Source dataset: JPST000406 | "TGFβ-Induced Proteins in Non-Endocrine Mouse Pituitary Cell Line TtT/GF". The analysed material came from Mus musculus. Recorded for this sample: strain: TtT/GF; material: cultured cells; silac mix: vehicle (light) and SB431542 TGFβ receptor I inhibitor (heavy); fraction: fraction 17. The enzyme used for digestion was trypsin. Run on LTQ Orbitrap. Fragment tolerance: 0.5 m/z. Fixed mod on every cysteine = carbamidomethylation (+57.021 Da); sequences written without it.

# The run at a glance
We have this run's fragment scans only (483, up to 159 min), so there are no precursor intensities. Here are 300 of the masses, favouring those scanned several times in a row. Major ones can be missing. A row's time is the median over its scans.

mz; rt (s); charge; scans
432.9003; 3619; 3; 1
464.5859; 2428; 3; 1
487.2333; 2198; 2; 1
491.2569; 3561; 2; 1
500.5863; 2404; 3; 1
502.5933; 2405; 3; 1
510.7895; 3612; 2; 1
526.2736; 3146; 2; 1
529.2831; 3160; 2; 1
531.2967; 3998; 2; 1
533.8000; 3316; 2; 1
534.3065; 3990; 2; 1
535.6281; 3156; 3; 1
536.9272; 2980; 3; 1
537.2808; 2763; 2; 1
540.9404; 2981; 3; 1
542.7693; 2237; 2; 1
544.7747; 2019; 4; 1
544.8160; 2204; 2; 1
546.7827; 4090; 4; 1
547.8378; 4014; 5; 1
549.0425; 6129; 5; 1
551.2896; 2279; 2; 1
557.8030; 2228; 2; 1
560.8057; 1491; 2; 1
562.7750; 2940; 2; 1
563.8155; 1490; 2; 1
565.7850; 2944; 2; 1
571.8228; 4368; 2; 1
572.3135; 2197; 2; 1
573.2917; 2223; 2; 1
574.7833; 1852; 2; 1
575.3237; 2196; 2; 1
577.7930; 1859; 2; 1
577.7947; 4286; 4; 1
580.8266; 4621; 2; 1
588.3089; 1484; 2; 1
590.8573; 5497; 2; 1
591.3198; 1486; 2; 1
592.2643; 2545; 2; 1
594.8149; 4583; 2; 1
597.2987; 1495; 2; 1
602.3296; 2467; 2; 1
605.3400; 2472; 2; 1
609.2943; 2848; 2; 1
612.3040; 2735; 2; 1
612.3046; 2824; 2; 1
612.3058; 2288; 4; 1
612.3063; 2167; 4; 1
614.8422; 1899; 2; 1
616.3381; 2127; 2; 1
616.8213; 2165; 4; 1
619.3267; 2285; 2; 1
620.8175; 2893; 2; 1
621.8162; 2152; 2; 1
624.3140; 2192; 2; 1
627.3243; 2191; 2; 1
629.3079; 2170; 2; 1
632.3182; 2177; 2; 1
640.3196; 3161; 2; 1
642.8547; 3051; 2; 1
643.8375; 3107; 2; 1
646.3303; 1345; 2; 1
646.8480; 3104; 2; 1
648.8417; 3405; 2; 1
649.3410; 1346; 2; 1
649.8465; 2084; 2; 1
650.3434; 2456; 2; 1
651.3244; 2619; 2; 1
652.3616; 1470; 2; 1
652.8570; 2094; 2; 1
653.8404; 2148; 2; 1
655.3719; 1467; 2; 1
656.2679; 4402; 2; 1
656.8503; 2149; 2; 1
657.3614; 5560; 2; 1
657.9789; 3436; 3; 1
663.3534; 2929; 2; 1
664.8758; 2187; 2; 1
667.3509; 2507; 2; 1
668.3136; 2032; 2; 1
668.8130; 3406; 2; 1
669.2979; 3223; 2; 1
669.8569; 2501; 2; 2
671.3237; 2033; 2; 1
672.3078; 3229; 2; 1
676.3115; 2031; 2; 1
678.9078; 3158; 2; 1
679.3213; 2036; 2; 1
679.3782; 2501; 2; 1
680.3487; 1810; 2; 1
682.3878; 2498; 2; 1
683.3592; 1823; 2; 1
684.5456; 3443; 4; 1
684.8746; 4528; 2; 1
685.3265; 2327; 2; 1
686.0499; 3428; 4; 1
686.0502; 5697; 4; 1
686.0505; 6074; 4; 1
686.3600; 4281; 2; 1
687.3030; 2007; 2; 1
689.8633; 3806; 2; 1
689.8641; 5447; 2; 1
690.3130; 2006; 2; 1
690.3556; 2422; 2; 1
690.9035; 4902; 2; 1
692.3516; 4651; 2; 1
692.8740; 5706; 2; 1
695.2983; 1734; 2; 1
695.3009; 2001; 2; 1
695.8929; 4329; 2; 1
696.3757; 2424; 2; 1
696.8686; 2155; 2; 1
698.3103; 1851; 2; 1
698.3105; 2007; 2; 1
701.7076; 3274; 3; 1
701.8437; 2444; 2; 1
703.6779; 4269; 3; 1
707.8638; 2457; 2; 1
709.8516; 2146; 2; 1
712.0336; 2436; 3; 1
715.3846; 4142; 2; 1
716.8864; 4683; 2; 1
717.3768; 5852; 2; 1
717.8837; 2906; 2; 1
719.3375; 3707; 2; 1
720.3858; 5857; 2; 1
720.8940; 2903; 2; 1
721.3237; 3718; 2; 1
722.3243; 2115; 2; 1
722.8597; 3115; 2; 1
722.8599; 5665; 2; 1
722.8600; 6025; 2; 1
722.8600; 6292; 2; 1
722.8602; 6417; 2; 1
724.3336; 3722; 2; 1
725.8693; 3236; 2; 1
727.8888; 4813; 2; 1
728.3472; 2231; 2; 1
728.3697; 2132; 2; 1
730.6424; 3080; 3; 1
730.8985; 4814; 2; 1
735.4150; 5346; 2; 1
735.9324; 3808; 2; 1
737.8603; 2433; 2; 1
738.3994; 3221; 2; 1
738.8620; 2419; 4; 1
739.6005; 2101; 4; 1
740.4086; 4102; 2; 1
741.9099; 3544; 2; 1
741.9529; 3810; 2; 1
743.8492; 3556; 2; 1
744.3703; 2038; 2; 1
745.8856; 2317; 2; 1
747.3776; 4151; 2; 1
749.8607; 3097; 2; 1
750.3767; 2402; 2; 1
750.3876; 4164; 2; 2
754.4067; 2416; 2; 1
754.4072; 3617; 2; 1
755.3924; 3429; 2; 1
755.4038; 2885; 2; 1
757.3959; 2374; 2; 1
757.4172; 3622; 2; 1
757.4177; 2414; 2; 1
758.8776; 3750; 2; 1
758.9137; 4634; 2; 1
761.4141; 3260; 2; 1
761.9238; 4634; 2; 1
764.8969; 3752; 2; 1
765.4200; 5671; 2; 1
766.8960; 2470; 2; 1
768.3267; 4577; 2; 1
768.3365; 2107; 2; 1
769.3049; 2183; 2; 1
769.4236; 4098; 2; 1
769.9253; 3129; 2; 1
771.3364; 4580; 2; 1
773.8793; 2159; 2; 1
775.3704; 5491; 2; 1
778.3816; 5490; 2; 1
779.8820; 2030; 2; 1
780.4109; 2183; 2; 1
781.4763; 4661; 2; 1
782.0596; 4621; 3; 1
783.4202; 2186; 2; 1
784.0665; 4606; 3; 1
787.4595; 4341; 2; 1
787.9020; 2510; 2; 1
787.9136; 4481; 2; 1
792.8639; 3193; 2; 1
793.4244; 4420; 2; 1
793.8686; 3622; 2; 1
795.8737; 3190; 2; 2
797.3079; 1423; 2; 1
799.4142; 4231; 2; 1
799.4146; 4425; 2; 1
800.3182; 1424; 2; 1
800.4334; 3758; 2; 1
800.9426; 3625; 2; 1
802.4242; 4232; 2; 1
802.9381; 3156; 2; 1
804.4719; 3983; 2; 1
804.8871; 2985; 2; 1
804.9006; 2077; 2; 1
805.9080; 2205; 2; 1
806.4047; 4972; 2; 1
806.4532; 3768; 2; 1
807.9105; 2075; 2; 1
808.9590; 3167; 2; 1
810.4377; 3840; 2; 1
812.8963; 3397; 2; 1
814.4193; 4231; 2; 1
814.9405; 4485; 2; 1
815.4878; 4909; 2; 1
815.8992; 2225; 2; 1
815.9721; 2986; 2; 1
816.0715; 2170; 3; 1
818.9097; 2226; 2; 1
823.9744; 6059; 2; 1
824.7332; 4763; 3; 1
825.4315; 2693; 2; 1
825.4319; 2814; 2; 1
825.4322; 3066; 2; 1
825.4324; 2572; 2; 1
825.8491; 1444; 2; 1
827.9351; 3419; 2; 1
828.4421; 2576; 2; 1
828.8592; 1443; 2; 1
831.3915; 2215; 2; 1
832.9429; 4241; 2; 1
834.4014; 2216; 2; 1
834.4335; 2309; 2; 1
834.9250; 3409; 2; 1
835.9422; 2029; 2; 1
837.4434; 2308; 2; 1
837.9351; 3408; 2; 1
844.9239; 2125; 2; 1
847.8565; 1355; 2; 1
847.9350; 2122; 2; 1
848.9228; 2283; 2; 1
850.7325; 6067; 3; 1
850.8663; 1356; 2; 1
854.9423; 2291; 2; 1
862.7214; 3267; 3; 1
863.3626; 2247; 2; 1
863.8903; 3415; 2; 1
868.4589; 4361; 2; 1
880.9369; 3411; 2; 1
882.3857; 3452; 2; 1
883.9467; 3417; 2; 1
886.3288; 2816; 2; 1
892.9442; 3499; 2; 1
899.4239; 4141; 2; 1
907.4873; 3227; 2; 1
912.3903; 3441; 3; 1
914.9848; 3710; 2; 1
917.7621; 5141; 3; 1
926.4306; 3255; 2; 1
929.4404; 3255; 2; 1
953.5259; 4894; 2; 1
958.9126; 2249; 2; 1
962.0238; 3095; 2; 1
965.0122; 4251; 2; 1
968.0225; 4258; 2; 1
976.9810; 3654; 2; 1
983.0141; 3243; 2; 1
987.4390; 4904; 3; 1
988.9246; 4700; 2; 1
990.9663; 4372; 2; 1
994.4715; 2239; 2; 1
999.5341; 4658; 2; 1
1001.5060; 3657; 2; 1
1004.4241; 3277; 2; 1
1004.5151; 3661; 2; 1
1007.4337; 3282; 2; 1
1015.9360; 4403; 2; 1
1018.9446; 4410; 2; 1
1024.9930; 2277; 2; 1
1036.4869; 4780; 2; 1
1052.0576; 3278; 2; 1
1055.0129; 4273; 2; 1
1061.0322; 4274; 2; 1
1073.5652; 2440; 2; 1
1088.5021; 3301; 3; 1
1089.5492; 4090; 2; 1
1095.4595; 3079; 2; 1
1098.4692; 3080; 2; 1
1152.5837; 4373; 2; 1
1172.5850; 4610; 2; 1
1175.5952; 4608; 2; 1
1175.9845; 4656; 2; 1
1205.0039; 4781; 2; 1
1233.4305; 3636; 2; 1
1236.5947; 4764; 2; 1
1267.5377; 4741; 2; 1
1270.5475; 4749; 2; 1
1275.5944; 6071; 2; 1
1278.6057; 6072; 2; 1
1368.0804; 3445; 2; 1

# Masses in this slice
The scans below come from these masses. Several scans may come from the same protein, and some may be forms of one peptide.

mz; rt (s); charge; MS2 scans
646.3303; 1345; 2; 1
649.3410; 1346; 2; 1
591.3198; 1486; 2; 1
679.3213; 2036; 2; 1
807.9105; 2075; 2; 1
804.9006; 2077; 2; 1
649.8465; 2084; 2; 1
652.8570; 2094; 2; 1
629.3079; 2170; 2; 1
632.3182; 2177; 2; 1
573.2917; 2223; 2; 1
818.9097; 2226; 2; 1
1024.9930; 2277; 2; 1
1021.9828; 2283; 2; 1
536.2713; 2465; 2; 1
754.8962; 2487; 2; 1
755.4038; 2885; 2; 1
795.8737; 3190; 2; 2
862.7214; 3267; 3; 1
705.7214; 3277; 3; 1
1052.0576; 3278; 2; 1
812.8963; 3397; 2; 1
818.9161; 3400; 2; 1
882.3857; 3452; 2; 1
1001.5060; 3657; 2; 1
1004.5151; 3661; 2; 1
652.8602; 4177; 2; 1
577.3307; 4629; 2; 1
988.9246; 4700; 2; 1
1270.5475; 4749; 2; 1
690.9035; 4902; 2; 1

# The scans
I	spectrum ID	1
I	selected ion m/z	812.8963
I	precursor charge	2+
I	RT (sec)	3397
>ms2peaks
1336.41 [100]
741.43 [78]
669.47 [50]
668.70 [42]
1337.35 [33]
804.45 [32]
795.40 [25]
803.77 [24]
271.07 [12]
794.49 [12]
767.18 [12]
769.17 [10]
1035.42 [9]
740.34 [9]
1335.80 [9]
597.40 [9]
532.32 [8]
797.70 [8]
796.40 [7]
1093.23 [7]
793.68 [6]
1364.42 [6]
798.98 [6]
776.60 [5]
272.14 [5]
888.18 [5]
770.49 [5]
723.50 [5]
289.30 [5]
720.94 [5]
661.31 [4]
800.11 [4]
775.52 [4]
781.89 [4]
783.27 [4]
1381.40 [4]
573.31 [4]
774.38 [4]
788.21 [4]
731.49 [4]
ID: CKPGFFNLESSNPK
How sure: 0.99
Fragment ions: 271.07 = b(2)-H2O; 532.32 = y(5); 573.31 = b(5)-NH3; 661.31 = y(6); 668.70 = y(12)^2; 740.34 = b(13)^2; 774.38 = y(7); 803.77 = precursor-H2O^2; 888.18 = y(8); 1035.42 = y(9); 1093.23 = b(9); 1336.41 = y(12); 1337.35 = y(12) 13C; 1364.42 = b(12)-NH3; 1381.40 = b(12)

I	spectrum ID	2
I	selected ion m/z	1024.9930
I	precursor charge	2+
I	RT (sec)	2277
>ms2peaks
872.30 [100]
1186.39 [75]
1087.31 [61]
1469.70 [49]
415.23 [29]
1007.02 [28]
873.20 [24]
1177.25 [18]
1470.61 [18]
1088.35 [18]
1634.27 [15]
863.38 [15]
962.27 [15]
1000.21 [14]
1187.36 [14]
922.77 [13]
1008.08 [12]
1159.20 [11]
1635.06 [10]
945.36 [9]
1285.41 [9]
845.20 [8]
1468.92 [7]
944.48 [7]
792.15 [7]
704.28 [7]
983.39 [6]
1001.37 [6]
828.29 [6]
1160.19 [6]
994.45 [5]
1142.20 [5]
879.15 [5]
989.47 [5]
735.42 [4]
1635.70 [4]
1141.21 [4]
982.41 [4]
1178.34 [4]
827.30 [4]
ID: GFSSSNPSVVSQPASSDPHR[+6.0201]
How sure: 0.99
Fragment ions: 415.23 = y(3); 704.28 = y(6); 735.42 = y(14)^2; 792.15 = y(15)^2; 845.20 = b(9)-H2O; 863.38 = b(9); 872.30 = y(8); 873.20 = y(8) 13C; 879.15 = y(17)^2; 922.77 = y(18)^2; 944.48 = b(10)-H2O; 945.36 = b(10)-NH3; 962.27 = b(10); 982.41 = y(9)-H2O; 983.39 = y(9)-NH3; 1000.21 = y(9); 1001.37 = y(9) 13C; 1087.31 = y(10); 1088.35 = y(10) 13C; 1159.20 = b(12)-H2O; 1160.19 = b(12)-H2O 13C; 1177.25 = b(12); 1178.34 = b(12) 13C; 1186.39 = y(11); 1187.36 = y(11) 13C; 1285.41 = y(12); 1469.70 = y(14); 1470.61 = y(14) 13C; 1634.27 = b(17)

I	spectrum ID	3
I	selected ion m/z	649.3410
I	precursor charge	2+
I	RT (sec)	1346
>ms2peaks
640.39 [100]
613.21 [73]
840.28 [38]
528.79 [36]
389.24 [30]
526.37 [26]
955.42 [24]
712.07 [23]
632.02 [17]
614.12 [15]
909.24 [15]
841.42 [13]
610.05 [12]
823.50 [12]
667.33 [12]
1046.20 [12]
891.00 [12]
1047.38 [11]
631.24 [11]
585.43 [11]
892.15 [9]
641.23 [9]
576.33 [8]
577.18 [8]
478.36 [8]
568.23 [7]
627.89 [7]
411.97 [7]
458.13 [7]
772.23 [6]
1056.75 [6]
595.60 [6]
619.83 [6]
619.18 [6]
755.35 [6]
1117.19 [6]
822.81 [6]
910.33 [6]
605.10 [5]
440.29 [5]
ID: AGLTDQVSHHAR[+6.0201]
How sure: 0.99
Fragment ions: 389.24 = y(3); 458.13 = b(5); 478.36 = y(8)^2; 526.37 = y(4); 528.79 = y(9)^2; 568.23 = b(6)-H2O; 576.33 = y(10)-H2O^2; 585.43 = y(10)^2; 613.21 = y(5); 614.12 = y(5) 13C; 640.39 = precursor-H2O^2; 667.33 = b(7)-H2O; 712.07 = y(6); 755.35 = b(8)-NH3; 772.23 = b(8); 840.28 = y(7); 841.42 = y(7) 13C; 909.24 = b(9); 910.33 = b(9) 13C; 955.42 = y(8); 1046.20 = b(10)

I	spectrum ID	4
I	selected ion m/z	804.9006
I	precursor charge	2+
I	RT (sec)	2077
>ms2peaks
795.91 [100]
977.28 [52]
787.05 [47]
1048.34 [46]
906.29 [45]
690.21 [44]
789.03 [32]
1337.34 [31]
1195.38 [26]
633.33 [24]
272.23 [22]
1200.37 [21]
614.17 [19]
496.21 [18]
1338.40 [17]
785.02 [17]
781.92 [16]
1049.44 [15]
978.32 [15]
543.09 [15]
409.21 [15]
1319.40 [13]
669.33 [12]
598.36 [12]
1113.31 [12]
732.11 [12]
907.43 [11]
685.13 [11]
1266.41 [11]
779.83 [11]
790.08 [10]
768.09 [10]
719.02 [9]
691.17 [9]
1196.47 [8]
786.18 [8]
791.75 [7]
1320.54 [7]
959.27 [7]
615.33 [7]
ID: ATVAAFAASEGHSHPR
How sure: 0.99
Fragment ions: 272.23 = y(2) or b(3); 409.21 = y(3); 496.21 = y(4); 543.09 = b(6)-H2O; 598.36 = y(11)^2; 614.17 = b(7)-H2O; 633.33 = y(5); 669.33 = y(13)^2 or b(14)^2; 685.13 = b(8)-H2O; 690.21 = y(6); 691.17 = y(6) 13C; 719.02 = y(14)^2; 795.91 = precursor-H2O^2; 906.29 = y(8); 907.43 = y(8) 13C; 959.27 = y(9)-H2O; 977.28 = y(9); 978.32 = y(9) 13C; 1048.34 = y(10); 1049.44 = y(10) 13C; 1113.31 = b(12); 1195.38 = y(11); 1196.47 = y(11) 13C; 1200.37 = b(13); 1266.41 = y(12); 1319.40 = b(14)-H2O or y(13)-H2O; 1337.34 = y(13); 1338.40 = y(13) 13C

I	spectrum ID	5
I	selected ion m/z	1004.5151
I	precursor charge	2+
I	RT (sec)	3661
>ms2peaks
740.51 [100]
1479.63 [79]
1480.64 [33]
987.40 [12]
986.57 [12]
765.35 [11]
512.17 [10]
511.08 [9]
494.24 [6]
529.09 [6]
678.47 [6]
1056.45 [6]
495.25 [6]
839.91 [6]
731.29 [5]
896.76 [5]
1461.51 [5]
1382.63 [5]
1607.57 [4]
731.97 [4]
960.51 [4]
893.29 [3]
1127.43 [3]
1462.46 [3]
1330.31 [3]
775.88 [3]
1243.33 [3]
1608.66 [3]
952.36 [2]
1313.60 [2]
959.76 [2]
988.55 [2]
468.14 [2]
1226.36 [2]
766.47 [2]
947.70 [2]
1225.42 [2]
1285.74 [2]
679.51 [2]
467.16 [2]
ID: NTNAGAPPGTAYQSPLSLSR[+6.0201]
How sure: 0.99
Fragment ions: 468.14 = y(4); 511.08 = b(6)-H2O; 512.17 = b(6)-NH3; 529.09 = b(6); 678.47 = y(6); 679.51 = y(6) 13C; 731.29 = y(14)-H2O^2; 740.51 = y(14)^2; 765.35 = y(7); 766.47 = y(7) 13C; 775.88 = y(15)^2; 839.91 = y(17)^2; 893.29 = y(8); 896.76 = y(18)^2; 952.36 = b(11); 1056.45 = y(9); 1127.43 = y(10); 1225.42 = b(13)-H2O; 1226.36 = b(13)-NH3; 1243.33 = b(13); 1382.63 = y(13); 1479.63 = y(14); 1480.64 = y(14) 13C; 1607.57 = y(16); 1608.66 = y(16) 13C

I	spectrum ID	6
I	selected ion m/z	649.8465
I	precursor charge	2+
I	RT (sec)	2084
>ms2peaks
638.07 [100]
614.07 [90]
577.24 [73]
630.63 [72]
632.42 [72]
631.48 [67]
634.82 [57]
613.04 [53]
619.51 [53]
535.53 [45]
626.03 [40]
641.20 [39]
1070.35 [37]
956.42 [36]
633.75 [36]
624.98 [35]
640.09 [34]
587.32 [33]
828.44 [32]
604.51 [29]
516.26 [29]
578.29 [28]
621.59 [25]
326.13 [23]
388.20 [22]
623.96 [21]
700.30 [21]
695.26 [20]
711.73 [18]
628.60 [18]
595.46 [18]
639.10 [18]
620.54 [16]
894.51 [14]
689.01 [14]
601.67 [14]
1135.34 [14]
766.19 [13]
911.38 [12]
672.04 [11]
ID: NNNQQLAQLQK
How sure: 0.99
Fragment ions: 326.13 = b(3)-NH3; 388.20 = y(3); 516.26 = y(4); 587.32 = y(5); 695.26 = b(6)-NH3; 700.30 = y(6); 828.44 = y(7); 911.38 = b(8); 956.42 = y(8); 1070.35 = y(9)

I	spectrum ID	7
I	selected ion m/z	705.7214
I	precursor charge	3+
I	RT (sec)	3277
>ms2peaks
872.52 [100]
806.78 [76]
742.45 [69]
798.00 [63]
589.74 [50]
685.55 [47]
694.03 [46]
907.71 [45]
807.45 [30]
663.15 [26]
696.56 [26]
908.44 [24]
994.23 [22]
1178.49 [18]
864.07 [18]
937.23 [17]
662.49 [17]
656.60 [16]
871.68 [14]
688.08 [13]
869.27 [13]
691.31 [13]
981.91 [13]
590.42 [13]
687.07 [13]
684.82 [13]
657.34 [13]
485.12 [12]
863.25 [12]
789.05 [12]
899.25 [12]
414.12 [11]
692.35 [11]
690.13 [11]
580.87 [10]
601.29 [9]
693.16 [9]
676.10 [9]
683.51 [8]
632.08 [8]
ID: GAGDAMENGK[+6.0201]PGPVQVVLVHK[+6.0201]
How sure: 0.99
Fragment ions: 589.74 = y(11)^2; 601.29 = y(5); 632.08 = b(7); 657.34 = y(12)^2 or y(19)-H2O^3; 663.15 = y(19)^3; 683.51 = y(6)-NH3; 685.55 = y(13)^2; 687.07 = y(20)^3; 742.45 = y(14)^2; 806.78 = y(15)^2; 864.07 = b(18)^2; 872.52 = y(16)^2; 899.25 = y(17)-H2O^2; 907.71 = y(17)^2; 937.23 = b(10); 981.91 = b(20)^2; 994.23 = y(19)^2

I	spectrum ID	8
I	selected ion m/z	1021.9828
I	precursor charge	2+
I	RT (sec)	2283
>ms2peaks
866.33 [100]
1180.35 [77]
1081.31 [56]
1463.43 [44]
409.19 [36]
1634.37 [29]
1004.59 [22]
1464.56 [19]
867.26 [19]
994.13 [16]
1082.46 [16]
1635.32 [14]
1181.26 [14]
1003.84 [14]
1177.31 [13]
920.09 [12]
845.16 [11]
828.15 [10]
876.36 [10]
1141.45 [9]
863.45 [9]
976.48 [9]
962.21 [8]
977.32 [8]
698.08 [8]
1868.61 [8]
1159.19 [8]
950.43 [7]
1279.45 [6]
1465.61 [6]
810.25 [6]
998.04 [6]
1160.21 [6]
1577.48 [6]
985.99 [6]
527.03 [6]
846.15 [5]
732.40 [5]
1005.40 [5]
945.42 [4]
Compared with scan 2, the neutral mass is about 6.02 Da lighter. The peaks in common include that scan's b(9), b(10), b(12) and b(17). Shifted by that mass: that scan's y(3) to 409.19, y(6) to 698.08, y(8) to 866.33, y(9) to 994.13, y(10) to 1081.31.
ID: GFSSSNPSVVSQPASSDPHR
How sure: 0.99
Fragment ions: 409.19 = y(3); 698.08 = y(6); 732.40 = y(14)^2; 845.16 = b(9)-H2O; 863.45 = b(9); 866.33 = y(8); 867.26 = y(8) 13C; 876.36 = y(17)^2; 920.09 = y(18)^2; 945.42 = b(10)-NH3; 962.21 = b(10); 994.13 = y(9); 1081.31 = y(10); 1082.46 = y(10) 13C; 1159.19 = b(12)-H2O; 1177.31 = b(12); 1180.35 = y(11); 1181.26 = y(11) 13C; 1279.45 = y(12); 1463.43 = y(14); 1464.56 = y(14) 13C; 1577.48 = y(15); 1634.37 = b(17); 1635.32 = b(17) 13C; 1868.61 = b(19)

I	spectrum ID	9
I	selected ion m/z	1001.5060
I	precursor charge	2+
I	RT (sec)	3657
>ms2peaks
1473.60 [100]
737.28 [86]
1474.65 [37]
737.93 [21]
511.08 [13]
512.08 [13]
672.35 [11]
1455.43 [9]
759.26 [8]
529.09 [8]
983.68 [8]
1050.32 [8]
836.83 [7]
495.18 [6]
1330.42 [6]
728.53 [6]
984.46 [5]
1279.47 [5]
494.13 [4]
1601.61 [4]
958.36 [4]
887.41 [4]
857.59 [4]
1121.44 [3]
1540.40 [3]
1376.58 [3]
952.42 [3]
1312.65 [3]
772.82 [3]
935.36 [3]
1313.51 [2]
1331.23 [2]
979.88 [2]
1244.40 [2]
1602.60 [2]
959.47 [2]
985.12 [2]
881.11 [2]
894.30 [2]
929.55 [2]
Compared with scan 5, this peptide measures about 6.02 Da lighter. Recurring here: that scan's b(6) and b(11). Shifted by that mass: that scan's y(6) to 672.35, y(7) to 759.26, y(8) to 887.41, y(9) to 1050.32, y(10) to 1121.44.
ID: NTNAGAPPGTAYQSPLSLSR
How sure: 0.99
Fragment ions: 511.08 = b(6)-H2O; 529.09 = b(6); 672.35 = y(6); 737.28 = y(14)^2; 759.26 = y(7); 772.82 = y(15)^2; 836.83 = y(17)^2; 881.11 = b(10); 887.41 = y(8); 952.42 = b(11); 1050.32 = y(9); 1121.44 = y(10); 1279.47 = y(12); 1330.42 = b(14); 1331.23 = b(14) 13C; 1376.58 = y(13); 1473.60 = y(14); 1474.65 = y(14) 13C; 1601.61 = y(16); 1602.60 = y(16) 13C

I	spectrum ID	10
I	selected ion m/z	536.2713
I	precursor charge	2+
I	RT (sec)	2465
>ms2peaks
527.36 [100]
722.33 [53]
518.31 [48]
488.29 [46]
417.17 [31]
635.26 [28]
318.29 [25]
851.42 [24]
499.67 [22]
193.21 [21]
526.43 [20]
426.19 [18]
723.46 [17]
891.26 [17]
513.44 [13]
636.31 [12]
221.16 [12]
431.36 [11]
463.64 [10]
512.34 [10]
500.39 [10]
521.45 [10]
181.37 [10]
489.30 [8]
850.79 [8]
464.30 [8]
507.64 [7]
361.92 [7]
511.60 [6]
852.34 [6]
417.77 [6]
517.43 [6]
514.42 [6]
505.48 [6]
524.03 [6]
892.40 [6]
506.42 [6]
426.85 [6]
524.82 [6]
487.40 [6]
ID: GYESFGIHR[+6.0201]
How sure: 0.99
Fragment ions: 181.37 = y(1); 193.21 = a(2); 221.16 = b(2); 318.29 = y(2) or y(5)^2; 361.92 = y(6)^2; 417.17 = y(7)-H2O^2; 426.19 = y(7)^2; 431.36 = y(3); 488.29 = y(4); 489.30 = y(4) 13C; 507.64 = y(8)^2; 527.36 = precursor-H2O^2; 635.26 = y(5); 636.31 = y(5) 13C; 722.33 = y(6); 723.46 = y(6) 13C; 851.42 = y(7); 852.34 = y(7) 13C; 891.26 = b(8); 892.40 = b(8) 13C

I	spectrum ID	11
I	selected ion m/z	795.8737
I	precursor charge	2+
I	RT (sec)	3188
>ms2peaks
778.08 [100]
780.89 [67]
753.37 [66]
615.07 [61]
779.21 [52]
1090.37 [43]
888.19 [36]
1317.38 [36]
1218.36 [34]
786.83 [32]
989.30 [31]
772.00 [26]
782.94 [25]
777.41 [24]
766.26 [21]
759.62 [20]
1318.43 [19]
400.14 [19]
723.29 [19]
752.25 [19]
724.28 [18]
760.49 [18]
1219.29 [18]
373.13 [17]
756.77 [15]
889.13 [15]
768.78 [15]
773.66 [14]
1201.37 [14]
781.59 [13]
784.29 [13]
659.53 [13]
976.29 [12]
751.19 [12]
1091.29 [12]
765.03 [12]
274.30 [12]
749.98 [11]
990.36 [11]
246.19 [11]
ID: CIVQTTSWSQCSK[+6.0201]
How sure: 0.99
Fragment ions: 373.13 = b(3); 400.14 = y(3); 615.07 = y(5); 659.53 = y(11)^2; 786.83 = precursor-H2O^2; 888.19 = y(7); 889.13 = y(7) 13C; 976.29 = b(8); 989.30 = y(8); 990.36 = y(8) 13C; 1090.37 = y(9); 1091.29 = y(9) 13C; 1201.37 = y(10)-NH3; 1218.36 = y(10); 1219.29 = y(10) 13C; 1317.38 = y(11); 1318.43 = y(11) 13C

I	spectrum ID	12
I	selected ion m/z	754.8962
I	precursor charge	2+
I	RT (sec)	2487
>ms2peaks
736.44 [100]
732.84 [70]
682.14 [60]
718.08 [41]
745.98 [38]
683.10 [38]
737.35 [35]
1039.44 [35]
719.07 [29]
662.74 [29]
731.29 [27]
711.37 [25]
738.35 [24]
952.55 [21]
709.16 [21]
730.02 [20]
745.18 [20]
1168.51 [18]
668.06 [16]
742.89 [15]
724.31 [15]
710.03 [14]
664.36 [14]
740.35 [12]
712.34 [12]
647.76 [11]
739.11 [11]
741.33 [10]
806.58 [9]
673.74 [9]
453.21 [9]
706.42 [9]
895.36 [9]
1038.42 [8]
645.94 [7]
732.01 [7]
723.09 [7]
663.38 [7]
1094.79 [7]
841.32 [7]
ID: ALGVESGGGLSQYHK[+6.0201]
How sure: 0.99
Fragment ions: 453.21 = y(3); 662.74 = y(13)^2; 668.06 = y(5); 745.98 = precursor-H2O^2; 841.32 = b(10); 895.36 = y(8); 952.55 = y(9); 1038.42 = b(12)-H2O; 1039.44 = y(10); 1168.51 = y(11)

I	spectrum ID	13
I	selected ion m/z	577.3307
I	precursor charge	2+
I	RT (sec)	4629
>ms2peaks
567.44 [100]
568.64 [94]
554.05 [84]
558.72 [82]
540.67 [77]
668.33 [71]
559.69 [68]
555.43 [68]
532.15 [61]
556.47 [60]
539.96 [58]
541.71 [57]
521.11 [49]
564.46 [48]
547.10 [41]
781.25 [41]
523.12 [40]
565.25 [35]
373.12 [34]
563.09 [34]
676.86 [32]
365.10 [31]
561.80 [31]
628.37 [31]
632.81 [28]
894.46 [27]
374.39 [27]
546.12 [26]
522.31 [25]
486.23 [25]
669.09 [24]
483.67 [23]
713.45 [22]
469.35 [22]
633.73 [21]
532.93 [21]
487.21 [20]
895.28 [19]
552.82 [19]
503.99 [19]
ID: CVLIFGVPSR[+6.0201]
How sure: 0.99
Fragment ions: 365.10 = y(3); 373.12 = b(3); 486.23 = b(4); 521.11 = y(5); 668.33 = y(6); 781.25 = y(7); 894.46 = y(8); 895.28 = y(8) 13C

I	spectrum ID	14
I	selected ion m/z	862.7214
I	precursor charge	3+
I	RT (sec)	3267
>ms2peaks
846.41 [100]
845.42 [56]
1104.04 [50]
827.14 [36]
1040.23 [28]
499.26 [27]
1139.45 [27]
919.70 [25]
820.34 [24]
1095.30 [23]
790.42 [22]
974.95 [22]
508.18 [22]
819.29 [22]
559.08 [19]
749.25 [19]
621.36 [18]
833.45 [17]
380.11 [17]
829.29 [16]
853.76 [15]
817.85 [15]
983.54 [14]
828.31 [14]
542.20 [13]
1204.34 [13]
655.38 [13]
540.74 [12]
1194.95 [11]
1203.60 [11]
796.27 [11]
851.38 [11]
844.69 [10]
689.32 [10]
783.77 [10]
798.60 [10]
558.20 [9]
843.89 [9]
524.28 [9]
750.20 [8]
ID: R[+6.0201]PSPDDDLTDEDNDDMQLQAQR[+6.0201]
How sure: 0.90
Fragment ions: 380.11 = y(3); 508.18 = y(4); 542.20 = b(5)-NH3; 559.08 = b(5); 621.36 = y(5); 749.25 = y(6); 750.20 = y(6) 13C; 796.27 = b(14)^2; 844.69 = b(15)-H2O^2; 853.76 = b(15)^2; 919.70 = b(16)^2; 983.54 = b(17)^2; 1040.23 = b(18)^2; 1104.04 = b(19)^2; 1139.45 = b(20)^2; 1203.60 = b(21)^2 or y(21)-H2O^2

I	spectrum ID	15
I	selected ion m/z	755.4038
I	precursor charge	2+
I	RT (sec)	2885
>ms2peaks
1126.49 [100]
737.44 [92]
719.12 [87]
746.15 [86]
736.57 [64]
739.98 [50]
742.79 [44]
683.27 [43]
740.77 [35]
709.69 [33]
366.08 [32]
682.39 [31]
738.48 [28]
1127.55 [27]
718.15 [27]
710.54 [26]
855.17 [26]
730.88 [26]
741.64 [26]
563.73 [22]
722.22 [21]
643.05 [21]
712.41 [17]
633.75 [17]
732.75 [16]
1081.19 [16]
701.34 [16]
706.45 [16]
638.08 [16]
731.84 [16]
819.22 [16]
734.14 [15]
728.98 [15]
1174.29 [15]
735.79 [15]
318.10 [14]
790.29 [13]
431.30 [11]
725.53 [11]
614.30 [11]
ID: GPAGTPECPVLIHR[+6.0201]
How sure: 0.75
Fragment ions: 318.10 = y(2); 366.08 = b(5)-H2O; 431.30 = y(3); 563.73 = y(9)^2; 614.30 = y(10)^2; 643.05 = y(11)^2 or y(5); 746.15 = precursor-H2O^2; 1126.49 = y(9); 1127.55 = y(9) 13C

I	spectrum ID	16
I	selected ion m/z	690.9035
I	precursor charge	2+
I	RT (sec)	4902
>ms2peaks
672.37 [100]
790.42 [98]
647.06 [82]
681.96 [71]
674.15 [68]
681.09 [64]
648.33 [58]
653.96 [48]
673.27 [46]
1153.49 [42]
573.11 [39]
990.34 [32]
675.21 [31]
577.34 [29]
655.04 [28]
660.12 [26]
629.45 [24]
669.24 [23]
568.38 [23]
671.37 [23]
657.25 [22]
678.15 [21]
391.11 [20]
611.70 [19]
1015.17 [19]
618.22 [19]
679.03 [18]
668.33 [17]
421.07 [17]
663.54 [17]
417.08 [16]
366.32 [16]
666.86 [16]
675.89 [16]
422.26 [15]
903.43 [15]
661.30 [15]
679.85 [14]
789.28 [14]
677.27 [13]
ID: NIYSLTPLLGQR[+6.0201]
How sure: 0.99
Fragment ions: 366.32 = y(3); 391.11 = b(3); 568.38 = y(10)-H2O^2; 573.11 = b(5)-H2O; 577.34 = y(10)^2; 674.15 = b(6)-H2O; 675.21 = b(6)-H2O 13C; 681.96 = precursor-H2O^2; 789.28 = b(7); 790.42 = y(7); 903.43 = y(8); 990.34 = y(9); 1153.49 = y(10)

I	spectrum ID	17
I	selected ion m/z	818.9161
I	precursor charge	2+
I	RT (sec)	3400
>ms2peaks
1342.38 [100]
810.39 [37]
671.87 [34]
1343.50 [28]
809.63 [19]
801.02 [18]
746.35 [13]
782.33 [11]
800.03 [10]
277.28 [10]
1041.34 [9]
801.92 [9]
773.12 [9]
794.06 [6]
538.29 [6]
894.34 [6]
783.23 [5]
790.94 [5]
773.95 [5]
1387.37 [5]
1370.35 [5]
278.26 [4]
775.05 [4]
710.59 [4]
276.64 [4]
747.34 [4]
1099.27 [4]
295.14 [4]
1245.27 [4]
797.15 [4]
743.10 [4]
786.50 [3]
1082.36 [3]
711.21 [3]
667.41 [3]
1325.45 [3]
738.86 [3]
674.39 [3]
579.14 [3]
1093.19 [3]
ID: CK[+6.0201]PGFFNLESSNPK[+6.0201]
How sure: 0.99
Fragment ions: 295.14 = b(2); 538.29 = y(5); 579.14 = b(5)-NH3; 667.41 = y(6); 671.87 = y(12)^2; 738.86 = y(13)^2; 743.10 = b(6); 809.63 = precursor-H2O^2; 894.34 = y(8); 1041.34 = y(9); 1082.36 = b(9)-NH3; 1099.27 = b(9); 1325.45 = y(12)-NH3; 1342.38 = y(12); 1343.50 = y(12) 13C; 1370.35 = b(12)-NH3; 1387.37 = b(12)

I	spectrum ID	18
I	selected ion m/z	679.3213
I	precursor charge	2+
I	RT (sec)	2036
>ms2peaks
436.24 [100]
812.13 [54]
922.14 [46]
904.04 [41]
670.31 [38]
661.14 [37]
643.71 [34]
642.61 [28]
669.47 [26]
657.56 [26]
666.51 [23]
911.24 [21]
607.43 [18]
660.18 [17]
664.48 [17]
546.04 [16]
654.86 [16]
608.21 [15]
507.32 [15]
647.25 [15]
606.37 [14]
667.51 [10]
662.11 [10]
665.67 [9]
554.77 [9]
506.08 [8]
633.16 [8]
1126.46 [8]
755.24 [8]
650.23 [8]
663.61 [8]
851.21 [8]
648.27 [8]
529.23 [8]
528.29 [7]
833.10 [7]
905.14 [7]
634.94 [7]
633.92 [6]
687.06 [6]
ID: CASQVGM[+15.9949]TAPGTR[+6.0201]
How sure: 0.99
Fragment ions: 436.24 = y(4); 507.32 = y(5); 528.29 = b(5)-H2O; 529.23 = b(5)-NH3; 546.04 = b(5); 554.77 = y(11)-H2O^2; 670.31 = precursor-H2O^2; 755.24 = y(7); 812.13 = y(8); 833.10 = b(8)-H2O; 851.21 = b(8); 911.24 = y(9); 922.14 = b(9); 1126.46 = y(11)

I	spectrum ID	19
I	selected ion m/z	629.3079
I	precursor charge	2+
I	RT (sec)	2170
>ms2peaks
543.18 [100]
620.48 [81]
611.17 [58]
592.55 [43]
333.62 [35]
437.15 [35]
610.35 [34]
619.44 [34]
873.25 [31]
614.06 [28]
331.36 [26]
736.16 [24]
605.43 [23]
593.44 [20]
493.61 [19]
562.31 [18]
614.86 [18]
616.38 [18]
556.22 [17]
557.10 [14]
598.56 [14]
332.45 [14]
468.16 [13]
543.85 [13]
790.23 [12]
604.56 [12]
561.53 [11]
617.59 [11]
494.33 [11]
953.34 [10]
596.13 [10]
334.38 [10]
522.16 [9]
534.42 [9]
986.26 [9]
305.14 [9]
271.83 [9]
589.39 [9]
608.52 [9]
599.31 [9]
ID: GDVLHMHYTGK
How sure: 0.99
Fragment ions: 305.14 = y(3); 437.15 = y(7)^2; 468.16 = y(4); 493.61 = y(8)^2; 522.16 = b(5); 543.18 = y(9)^2; 620.48 = precursor-H2O^2; 736.16 = y(6); 790.23 = b(7); 873.25 = y(7); 953.34 = b(8); 986.26 = y(8)

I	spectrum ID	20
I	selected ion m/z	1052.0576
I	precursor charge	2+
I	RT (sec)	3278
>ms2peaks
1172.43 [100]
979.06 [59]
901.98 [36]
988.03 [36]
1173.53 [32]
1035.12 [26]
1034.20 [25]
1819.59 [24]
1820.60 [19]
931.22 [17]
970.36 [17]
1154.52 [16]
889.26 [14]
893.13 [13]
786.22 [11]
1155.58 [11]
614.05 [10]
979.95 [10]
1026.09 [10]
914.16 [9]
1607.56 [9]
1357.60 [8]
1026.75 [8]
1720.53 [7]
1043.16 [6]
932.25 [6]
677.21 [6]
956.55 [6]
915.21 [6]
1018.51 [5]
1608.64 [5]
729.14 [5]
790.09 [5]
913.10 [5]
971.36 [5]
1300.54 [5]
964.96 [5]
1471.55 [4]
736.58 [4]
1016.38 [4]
Against scan 7, this peptide measures about 12.04 Da lighter. Moved by the same mass, divided by the ion's charge: scan 7's y(14)^2 to 736.58, y(17)^2 to 901.98, y(19)^2 to 988.03.
ID: GAGDAMENGKPGPVQVVLVHK
How sure: 0.99
Fragment ions: 614.05 = b(7)-H2O; 677.21 = y(6)-NH3; 729.14 = b(8)-NH3; 736.58 = y(14)^2; 786.22 = b(9)-NH3; 901.98 = y(17)^2; 913.10 = b(10)-H2O; 914.16 = b(10)-NH3; 915.21 = b(10)-NH3 13C; 931.22 = b(10); 932.25 = b(10) 13C; 979.06 = b(20)^2 or y(19)-H2O^2; 988.03 = y(19)^2; 1018.51 = y(9); 1154.52 = y(11)-H2O; 1155.58 = y(11)-H2O 13C; 1172.43 = y(11); 1173.53 = y(11) 13C; 1300.54 = y(12); 1357.60 = y(13); 1471.55 = y(14); 1607.56 = b(17); 1608.64 = b(17) 13C; 1720.53 = b(18); 1819.59 = b(19); 1820.60 = b(19) 13C

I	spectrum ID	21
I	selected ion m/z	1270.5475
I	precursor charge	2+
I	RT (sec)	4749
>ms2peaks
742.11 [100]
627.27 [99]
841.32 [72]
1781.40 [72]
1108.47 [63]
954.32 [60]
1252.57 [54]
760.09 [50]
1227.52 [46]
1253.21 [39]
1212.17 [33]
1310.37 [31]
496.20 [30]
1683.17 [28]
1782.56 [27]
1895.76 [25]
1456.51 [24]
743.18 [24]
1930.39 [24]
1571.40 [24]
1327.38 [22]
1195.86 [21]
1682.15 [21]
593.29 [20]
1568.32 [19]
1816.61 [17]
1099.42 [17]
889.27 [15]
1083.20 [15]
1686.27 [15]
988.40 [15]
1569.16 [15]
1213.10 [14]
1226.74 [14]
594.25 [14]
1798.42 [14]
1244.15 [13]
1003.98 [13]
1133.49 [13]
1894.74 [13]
ID: QPVWVDEDDEDEEIVDMSNNR[+6.0201]
How sure: 0.99
Fragment ions: 496.20 = y(4); 593.29 = b(5)-NH3; 627.27 = y(5); 742.11 = y(6); 743.18 = y(6) 13C; 841.32 = y(7); 954.32 = y(8); 1083.20 = y(9); 1099.42 = y(18)-H2O^2; 1108.47 = y(18)^2; 1212.17 = y(10); 1213.10 = y(10) 13C; 1310.37 = b(11)-H2O or y(11)-NH3; 1327.38 = y(11); 1456.51 = y(12); 1568.32 = b(13)-H2O; 1569.16 = b(13)-H2O 13C; 1571.40 = y(13); 1686.27 = y(14); 1798.42 = b(15) or y(15)-NH3; 1895.76 = b(16)-H2O; 1930.39 = y(16)

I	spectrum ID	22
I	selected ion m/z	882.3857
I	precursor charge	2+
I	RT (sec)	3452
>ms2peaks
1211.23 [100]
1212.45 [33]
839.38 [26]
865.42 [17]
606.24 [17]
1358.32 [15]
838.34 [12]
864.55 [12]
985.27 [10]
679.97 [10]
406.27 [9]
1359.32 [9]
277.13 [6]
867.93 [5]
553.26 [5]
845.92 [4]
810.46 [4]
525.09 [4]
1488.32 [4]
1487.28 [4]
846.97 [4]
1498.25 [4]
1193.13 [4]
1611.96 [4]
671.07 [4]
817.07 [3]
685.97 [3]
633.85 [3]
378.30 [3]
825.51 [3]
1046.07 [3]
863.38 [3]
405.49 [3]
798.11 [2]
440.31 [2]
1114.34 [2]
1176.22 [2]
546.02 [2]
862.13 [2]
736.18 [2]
ID: IYEFPETDDEEENK[+6.0201]
How sure: 0.99
Fragment ions: 277.13 = b(2); 406.27 = b(3); 553.26 = b(4); 606.24 = y(10)^2; 679.97 = y(11)^2; 862.13 = b(7)-H2O; 985.27 = y(8); 1114.34 = y(9); 1211.23 = y(10); 1358.32 = y(11); 1359.32 = y(11) 13C

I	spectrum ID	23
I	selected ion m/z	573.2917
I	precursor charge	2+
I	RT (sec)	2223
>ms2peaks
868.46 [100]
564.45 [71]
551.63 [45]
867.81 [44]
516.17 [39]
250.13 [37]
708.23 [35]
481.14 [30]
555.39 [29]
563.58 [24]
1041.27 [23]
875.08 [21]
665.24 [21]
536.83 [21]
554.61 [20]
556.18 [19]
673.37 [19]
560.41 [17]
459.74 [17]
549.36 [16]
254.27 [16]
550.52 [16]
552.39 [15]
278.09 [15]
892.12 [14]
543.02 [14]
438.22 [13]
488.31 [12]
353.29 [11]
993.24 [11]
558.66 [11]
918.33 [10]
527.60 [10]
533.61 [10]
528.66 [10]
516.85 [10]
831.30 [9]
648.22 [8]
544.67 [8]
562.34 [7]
ID: NYCNIQVTK[+6.0201]
How sure: 0.99
Fragment ions: 250.13 = a(2); 254.27 = y(2); 278.09 = b(2); 353.29 = y(3); 438.22 = b(3); 481.14 = y(4); 516.17 = y(8)^2; 564.45 = precursor-H2O^2; 648.22 = b(5)-NH3; 665.24 = b(5); 708.23 = y(6); 868.46 = y(7); 993.24 = b(8)

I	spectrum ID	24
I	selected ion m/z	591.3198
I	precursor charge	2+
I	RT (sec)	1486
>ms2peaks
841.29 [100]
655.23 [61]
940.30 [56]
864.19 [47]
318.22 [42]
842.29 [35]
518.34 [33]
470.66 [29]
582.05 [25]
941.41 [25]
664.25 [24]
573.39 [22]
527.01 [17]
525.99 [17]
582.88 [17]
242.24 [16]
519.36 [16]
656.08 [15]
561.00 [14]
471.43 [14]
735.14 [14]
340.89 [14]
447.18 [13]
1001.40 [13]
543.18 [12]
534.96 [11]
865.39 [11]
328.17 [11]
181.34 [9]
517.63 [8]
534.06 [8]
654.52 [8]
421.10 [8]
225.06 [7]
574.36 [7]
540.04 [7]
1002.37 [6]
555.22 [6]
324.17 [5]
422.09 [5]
ID: IQVWHAEHR[+6.0201]
How sure: 0.99
Fragment ions: 225.06 = b(2)-NH3; 242.24 = b(2); 318.22 = y(2); 324.17 = b(3)-NH3; 328.17 = y(5)^2; 340.89 = b(3); 421.10 = y(6)^2; 447.18 = y(3); 470.66 = y(7)^2; 518.34 = y(4); 519.36 = y(4) 13C; 527.01 = b(4); 534.96 = y(8)^2; 582.05 = precursor-H2O^2; 655.23 = y(5); 656.08 = y(5) 13C; 664.25 = b(5); 735.14 = b(6); 841.29 = y(6); 842.29 = y(6) 13C; 864.19 = b(7); 940.30 = y(7); 941.41 = y(7) 13C; 1001.40 = b(8); 1002.37 = b(8) 13C

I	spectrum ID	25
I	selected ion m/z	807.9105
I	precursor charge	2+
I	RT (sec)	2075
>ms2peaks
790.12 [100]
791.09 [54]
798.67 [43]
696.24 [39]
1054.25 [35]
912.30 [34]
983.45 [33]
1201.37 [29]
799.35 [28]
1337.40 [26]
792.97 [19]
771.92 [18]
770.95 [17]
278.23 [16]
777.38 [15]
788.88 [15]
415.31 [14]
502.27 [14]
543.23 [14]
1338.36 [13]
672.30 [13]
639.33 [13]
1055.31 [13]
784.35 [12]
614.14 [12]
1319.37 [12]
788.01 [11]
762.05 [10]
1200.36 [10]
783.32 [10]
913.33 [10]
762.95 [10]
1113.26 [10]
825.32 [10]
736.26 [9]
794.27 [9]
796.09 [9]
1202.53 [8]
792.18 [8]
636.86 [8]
Compared with scan 4, this peptide measures about 6.02 Da heavier. Shared peaks include scan 4's b(12) and b(13). Shifted by that mass: scan 4's y(3) to 415.31, y(4) to 502.27, y(5) to 639.33, y(6) to 696.24, y(8) to 912.30.
ID: ATVAAFAASEGHSHPR[+6.0201]
How sure: 0.99
Fragment ions: 278.23 = y(2); 415.31 = y(3); 502.27 = y(4); 543.23 = b(6)-H2O; 614.14 = b(7)-H2O; 636.86 = y(12)^2; 639.33 = y(5); 672.30 = y(13)^2; 696.24 = y(6); 790.12 = b(9); 791.09 = b(9) 13C; 798.67 = precursor-H2O^2; 825.32 = y(7); 912.30 = y(8); 913.33 = y(8) 13C; 983.45 = y(9); 1054.25 = y(10); 1055.31 = y(10) 13C; 1113.26 = b(12); 1200.36 = b(13); 1201.37 = y(11); 1202.53 = y(11) 13C; 1319.37 = b(14)-H2O; 1337.40 = b(14); 1338.36 = b(14) 13C

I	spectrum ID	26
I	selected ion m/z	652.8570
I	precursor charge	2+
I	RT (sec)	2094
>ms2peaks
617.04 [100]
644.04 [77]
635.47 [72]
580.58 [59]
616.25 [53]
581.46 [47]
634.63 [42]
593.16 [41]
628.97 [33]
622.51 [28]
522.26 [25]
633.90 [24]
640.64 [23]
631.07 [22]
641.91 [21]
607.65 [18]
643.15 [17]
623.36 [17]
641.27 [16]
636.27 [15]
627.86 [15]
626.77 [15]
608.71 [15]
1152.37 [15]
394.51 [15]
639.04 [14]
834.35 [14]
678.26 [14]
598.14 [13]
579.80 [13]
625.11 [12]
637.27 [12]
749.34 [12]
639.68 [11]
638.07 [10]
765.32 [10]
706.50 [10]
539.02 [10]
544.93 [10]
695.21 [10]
Relative to scan 6, this peptide measures about 6.02 Da heavier. Moved by the same mass: that scan's y(4) to 522.26, y(5) to 593.16, y(6) to 706.50, y(7) to 834.35.
ID: NNNQQLAQLQK[+6.0201]
How sure: 0.99
Fragment ions: 522.26 = y(4); 539.02 = y(9)^2; 593.16 = y(5); 644.04 = precursor-H2O^2; 695.21 = b(6)-NH3; 706.50 = y(6); 765.32 = b(7)-H2O; 834.35 = y(7); 1152.37 = b(10)

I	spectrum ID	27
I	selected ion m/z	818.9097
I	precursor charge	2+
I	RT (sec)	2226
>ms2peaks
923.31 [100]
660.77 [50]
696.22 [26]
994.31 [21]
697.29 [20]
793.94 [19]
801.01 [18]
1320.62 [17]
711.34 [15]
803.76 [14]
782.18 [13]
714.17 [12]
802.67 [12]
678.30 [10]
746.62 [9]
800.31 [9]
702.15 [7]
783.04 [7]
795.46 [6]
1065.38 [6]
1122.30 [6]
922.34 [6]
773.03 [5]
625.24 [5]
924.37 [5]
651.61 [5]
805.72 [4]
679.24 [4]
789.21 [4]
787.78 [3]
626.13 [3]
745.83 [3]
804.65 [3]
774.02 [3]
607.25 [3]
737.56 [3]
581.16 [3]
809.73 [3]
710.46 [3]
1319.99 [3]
ID: NTTPTGAAPPAGMTSTR[+6.0201]
How sure: 0.90
Fragment ions: 625.24 = b(7)-H2O; 660.77 = y(14)^2; 696.22 = b(8)-H2O; 711.34 = y(15)^2; 714.17 = b(8); 809.73 = precursor-H2O^2; 923.31 = y(9); 924.37 = y(9) 13C; 994.31 = y(10); 1065.38 = y(11); 1122.30 = y(12); 1320.62 = y(14)

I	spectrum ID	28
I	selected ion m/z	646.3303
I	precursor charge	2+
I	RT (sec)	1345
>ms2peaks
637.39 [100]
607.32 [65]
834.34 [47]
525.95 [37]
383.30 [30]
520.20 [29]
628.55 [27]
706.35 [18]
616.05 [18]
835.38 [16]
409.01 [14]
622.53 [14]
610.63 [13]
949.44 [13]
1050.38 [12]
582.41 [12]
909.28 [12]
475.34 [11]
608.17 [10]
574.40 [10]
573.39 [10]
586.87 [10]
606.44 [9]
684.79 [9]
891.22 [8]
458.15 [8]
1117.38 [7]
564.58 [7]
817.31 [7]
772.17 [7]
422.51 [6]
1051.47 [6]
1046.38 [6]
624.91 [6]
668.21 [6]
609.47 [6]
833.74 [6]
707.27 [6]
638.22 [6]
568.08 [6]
Against scan 3, this peptide measures about 6.02 Da lighter. Recurring here: that scan's b(5), b(8), b(9) and b(10). Moved by the same mass: scan 3's y(3) to 383.30, y(4) to 520.20, y(5) to 607.32, y(6) to 706.35, y(7) to 834.34.
ID: AGLTDQVSHHAR
How sure: 0.99
Fragment ions: 383.30 = y(3); 458.15 = b(5); 475.34 = y(8)^2; 520.20 = y(4); 525.95 = y(9)^2; 568.08 = b(6)-H2O; 573.39 = y(10)-H2O^2; 582.41 = y(10)^2; 607.32 = y(5); 608.17 = y(5) 13C; 610.63 = y(11)^2; 637.39 = precursor-H2O^2; 668.21 = b(7)-NH3; 706.35 = y(6); 707.27 = y(6) 13C; 772.17 = b(8); 817.31 = y(7)-NH3; 834.34 = y(7); 835.38 = y(7) 13C; 909.28 = b(9); 949.44 = y(8); 1046.38 = b(10); 1050.38 = y(9); 1051.47 = y(9) 13C; 1117.38 = b(11)

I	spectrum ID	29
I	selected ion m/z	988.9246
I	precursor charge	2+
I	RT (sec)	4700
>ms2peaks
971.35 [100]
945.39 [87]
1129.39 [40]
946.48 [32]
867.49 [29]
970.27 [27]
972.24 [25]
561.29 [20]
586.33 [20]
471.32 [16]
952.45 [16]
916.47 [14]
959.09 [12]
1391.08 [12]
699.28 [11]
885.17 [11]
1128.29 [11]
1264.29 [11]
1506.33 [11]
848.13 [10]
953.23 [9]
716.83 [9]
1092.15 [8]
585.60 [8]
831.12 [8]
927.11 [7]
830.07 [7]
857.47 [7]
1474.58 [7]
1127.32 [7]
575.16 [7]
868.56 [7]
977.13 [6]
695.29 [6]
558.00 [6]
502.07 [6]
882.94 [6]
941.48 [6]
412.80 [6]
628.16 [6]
ID: EIFDDDLEDDALDTCGK[+6.0201]
How sure: 0.90
Fragment ions: 471.32 = y(4); 586.33 = y(5); 699.28 = y(6); 830.07 = b(7)-H2O; 831.12 = b(7)-NH3; 848.13 = b(7); 885.17 = y(8); 959.09 = b(8)-H2O; 977.13 = b(8); 1092.15 = b(9); 1129.39 = y(10); 1506.33 = b(13)

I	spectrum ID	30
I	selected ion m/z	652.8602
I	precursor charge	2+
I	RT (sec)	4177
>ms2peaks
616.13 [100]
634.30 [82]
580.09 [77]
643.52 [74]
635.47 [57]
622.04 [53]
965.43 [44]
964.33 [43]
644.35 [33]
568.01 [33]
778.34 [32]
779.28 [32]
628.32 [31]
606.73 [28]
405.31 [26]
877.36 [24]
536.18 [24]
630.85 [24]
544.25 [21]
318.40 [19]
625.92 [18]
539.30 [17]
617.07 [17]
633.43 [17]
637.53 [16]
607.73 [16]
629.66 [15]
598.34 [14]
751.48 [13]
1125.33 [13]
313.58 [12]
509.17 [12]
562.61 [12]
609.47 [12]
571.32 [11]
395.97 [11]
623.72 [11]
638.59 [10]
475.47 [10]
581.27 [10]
ID: GLGISVLEMSHR[+6.0201]
How sure: 0.99
Fragment ions: 405.31 = y(3); 509.17 = b(6)-H2O; 536.18 = y(4); 539.30 = y(9)^2; 568.01 = y(10)^2; 643.52 = precursor-H2O^2; 751.48 = b(8)-H2O; 778.34 = y(6); 877.36 = y(7); 964.33 = y(8)

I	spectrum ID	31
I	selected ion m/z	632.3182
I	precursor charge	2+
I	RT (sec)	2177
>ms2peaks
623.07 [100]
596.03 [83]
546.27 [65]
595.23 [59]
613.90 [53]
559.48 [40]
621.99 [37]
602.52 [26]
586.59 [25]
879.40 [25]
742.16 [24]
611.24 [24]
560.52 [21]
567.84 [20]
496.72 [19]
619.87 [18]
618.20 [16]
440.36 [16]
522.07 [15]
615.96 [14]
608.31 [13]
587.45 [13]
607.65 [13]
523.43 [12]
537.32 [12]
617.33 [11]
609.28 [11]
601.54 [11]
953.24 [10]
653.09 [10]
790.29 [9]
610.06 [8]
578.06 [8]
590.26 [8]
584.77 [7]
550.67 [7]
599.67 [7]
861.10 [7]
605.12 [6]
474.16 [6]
Against scan 19, the neutral mass is about 6.02 Da heavier. The peaks in common include scan 19's b(5), b(7) and b(8). Moved by the same mass, divided by the ion's charge: that scan's y(4) to 474.16, y(6) to 742.16, y(7) to 879.40, y(7)^2 to 440.36, y(8)^2 to 496.72.
ID: GDVLHMHYTGK[+6.0201]
How sure: 0.99
Fragment ions: 440.36 = y(7)^2; 474.16 = y(4); 496.72 = y(8)^2; 522.07 = b(5); 546.27 = y(9)^2; 611.24 = y(5); 623.07 = precursor-H2O^2; 653.09 = b(6); 742.16 = y(6); 790.29 = b(7); 879.40 = y(7); 953.24 = b(8)

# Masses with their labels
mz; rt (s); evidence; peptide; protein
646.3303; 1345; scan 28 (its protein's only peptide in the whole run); AGLTDQVSHHAR; Atl2 (rests on one peptide)
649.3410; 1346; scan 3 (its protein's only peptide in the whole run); AGLTDQVSHHAR[+6.0201]; Atl2 (rests on one peptide)
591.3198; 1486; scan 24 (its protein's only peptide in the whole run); IQVWHAEHR[+6.0201]; Ezr (rests on one peptide)
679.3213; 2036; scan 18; CASQVGM[+15.9949]TAPGTR[+6.0201]; Cnn2
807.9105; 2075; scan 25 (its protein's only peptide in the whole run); ATVAAFAASEGHSHPR[+6.0201]; Lin7c (or a close relative) (rests on one peptide)
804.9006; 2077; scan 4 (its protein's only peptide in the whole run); ATVAAFAASEGHSHPR; Lin7c (or a close relative) (rests on one peptide)
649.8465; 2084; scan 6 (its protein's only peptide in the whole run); NNNQQLAQLQK; Nckap1 (rests on one peptide)
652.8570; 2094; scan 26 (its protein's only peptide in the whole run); NNNQQLAQLQK[+6.0201]; Nckap1 (rests on one peptide)
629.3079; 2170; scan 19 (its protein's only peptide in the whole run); GDVLHMHYTGK; Fkbp2 (rests on one peptide)
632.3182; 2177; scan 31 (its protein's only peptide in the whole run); GDVLHMHYTGK[+6.0201]; Fkbp2 (rests on one peptide)
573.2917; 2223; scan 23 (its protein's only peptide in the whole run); NYCNIQVTK[+6.0201]; Arcn1 (rests on one peptide)
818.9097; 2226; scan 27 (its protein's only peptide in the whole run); NTTPTGAAPPAGMTSTR[+6.0201]; Map4 (rests on one peptide)
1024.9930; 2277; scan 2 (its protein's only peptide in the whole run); GFSSSNPSVVSQPASSDPHR[+6.0201]; Dab2 (rests on one peptide)
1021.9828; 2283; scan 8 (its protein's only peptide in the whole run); GFSSSNPSVVSQPASSDPHR; Dab2 (rests on one peptide)
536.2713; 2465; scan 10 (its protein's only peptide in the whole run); GYESFGIHR[+6.0201]; Gbe1 (rests on one peptide)
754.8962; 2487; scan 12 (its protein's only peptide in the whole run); ALGVESGGGLSQYHK[+6.0201]; Mical1 (rests on one peptide)
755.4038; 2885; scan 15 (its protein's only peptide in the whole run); GPAGTPECPVLIHR[+6.0201] (uncertain); Tars2, if the peptide is right (rests on one peptide)
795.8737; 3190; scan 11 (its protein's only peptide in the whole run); CIVQTTSWSQCSK[+6.0201]; Ccn1 (rests on one peptide)
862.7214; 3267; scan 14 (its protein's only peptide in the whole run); R[+6.0201]PSPDDDLTDEDNDDMQLQAQR[+6.0201]; Nedd4 (rests on one peptide)
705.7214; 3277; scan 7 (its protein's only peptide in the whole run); GAGDAMENGK[+6.0201]PGPVQVVLVHK[+6.0201]; Atl3 (rests on one peptide)
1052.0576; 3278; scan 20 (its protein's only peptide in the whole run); GAGDAMENGKPGPVQVVLVHK; Atl3 (rests on one peptide)
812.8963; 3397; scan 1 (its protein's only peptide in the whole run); CKPGFFNLESSNPK; Lamc1 (rests on one peptide)
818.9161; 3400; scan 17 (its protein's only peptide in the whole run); CK[+6.0201]PGFFNLESSNPK[+6.0201]; Lamc1 (rests on one peptide)
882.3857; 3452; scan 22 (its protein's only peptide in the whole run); IYEFPETDDEEENK[+6.0201]; Septin7 (rests on one peptide)
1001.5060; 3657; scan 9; NTNAGAPPGTAYQSPLSLSR; Ogdh
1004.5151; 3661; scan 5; NTNAGAPPGTAYQSPLSLSR[+6.0201]; Ogdh
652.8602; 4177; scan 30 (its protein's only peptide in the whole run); GLGISVLEMSHR[+6.0201]; Psat1 (rests on one peptide)
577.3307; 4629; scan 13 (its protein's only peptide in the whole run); CVLIFGVPSR[+6.0201]; Alad (rests on one peptide)
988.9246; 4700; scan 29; EIFDDDLEDDALDTCGK[+6.0201]; Pola1
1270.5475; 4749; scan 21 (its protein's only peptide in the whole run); QPVWVDEDDEDEEIVDMSNNR[+6.0201]; Utp18 (rests on one peptide)
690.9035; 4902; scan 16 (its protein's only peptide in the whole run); NIYSLTPLLGQR[+6.0201]; Ephx1 (rests on one peptide)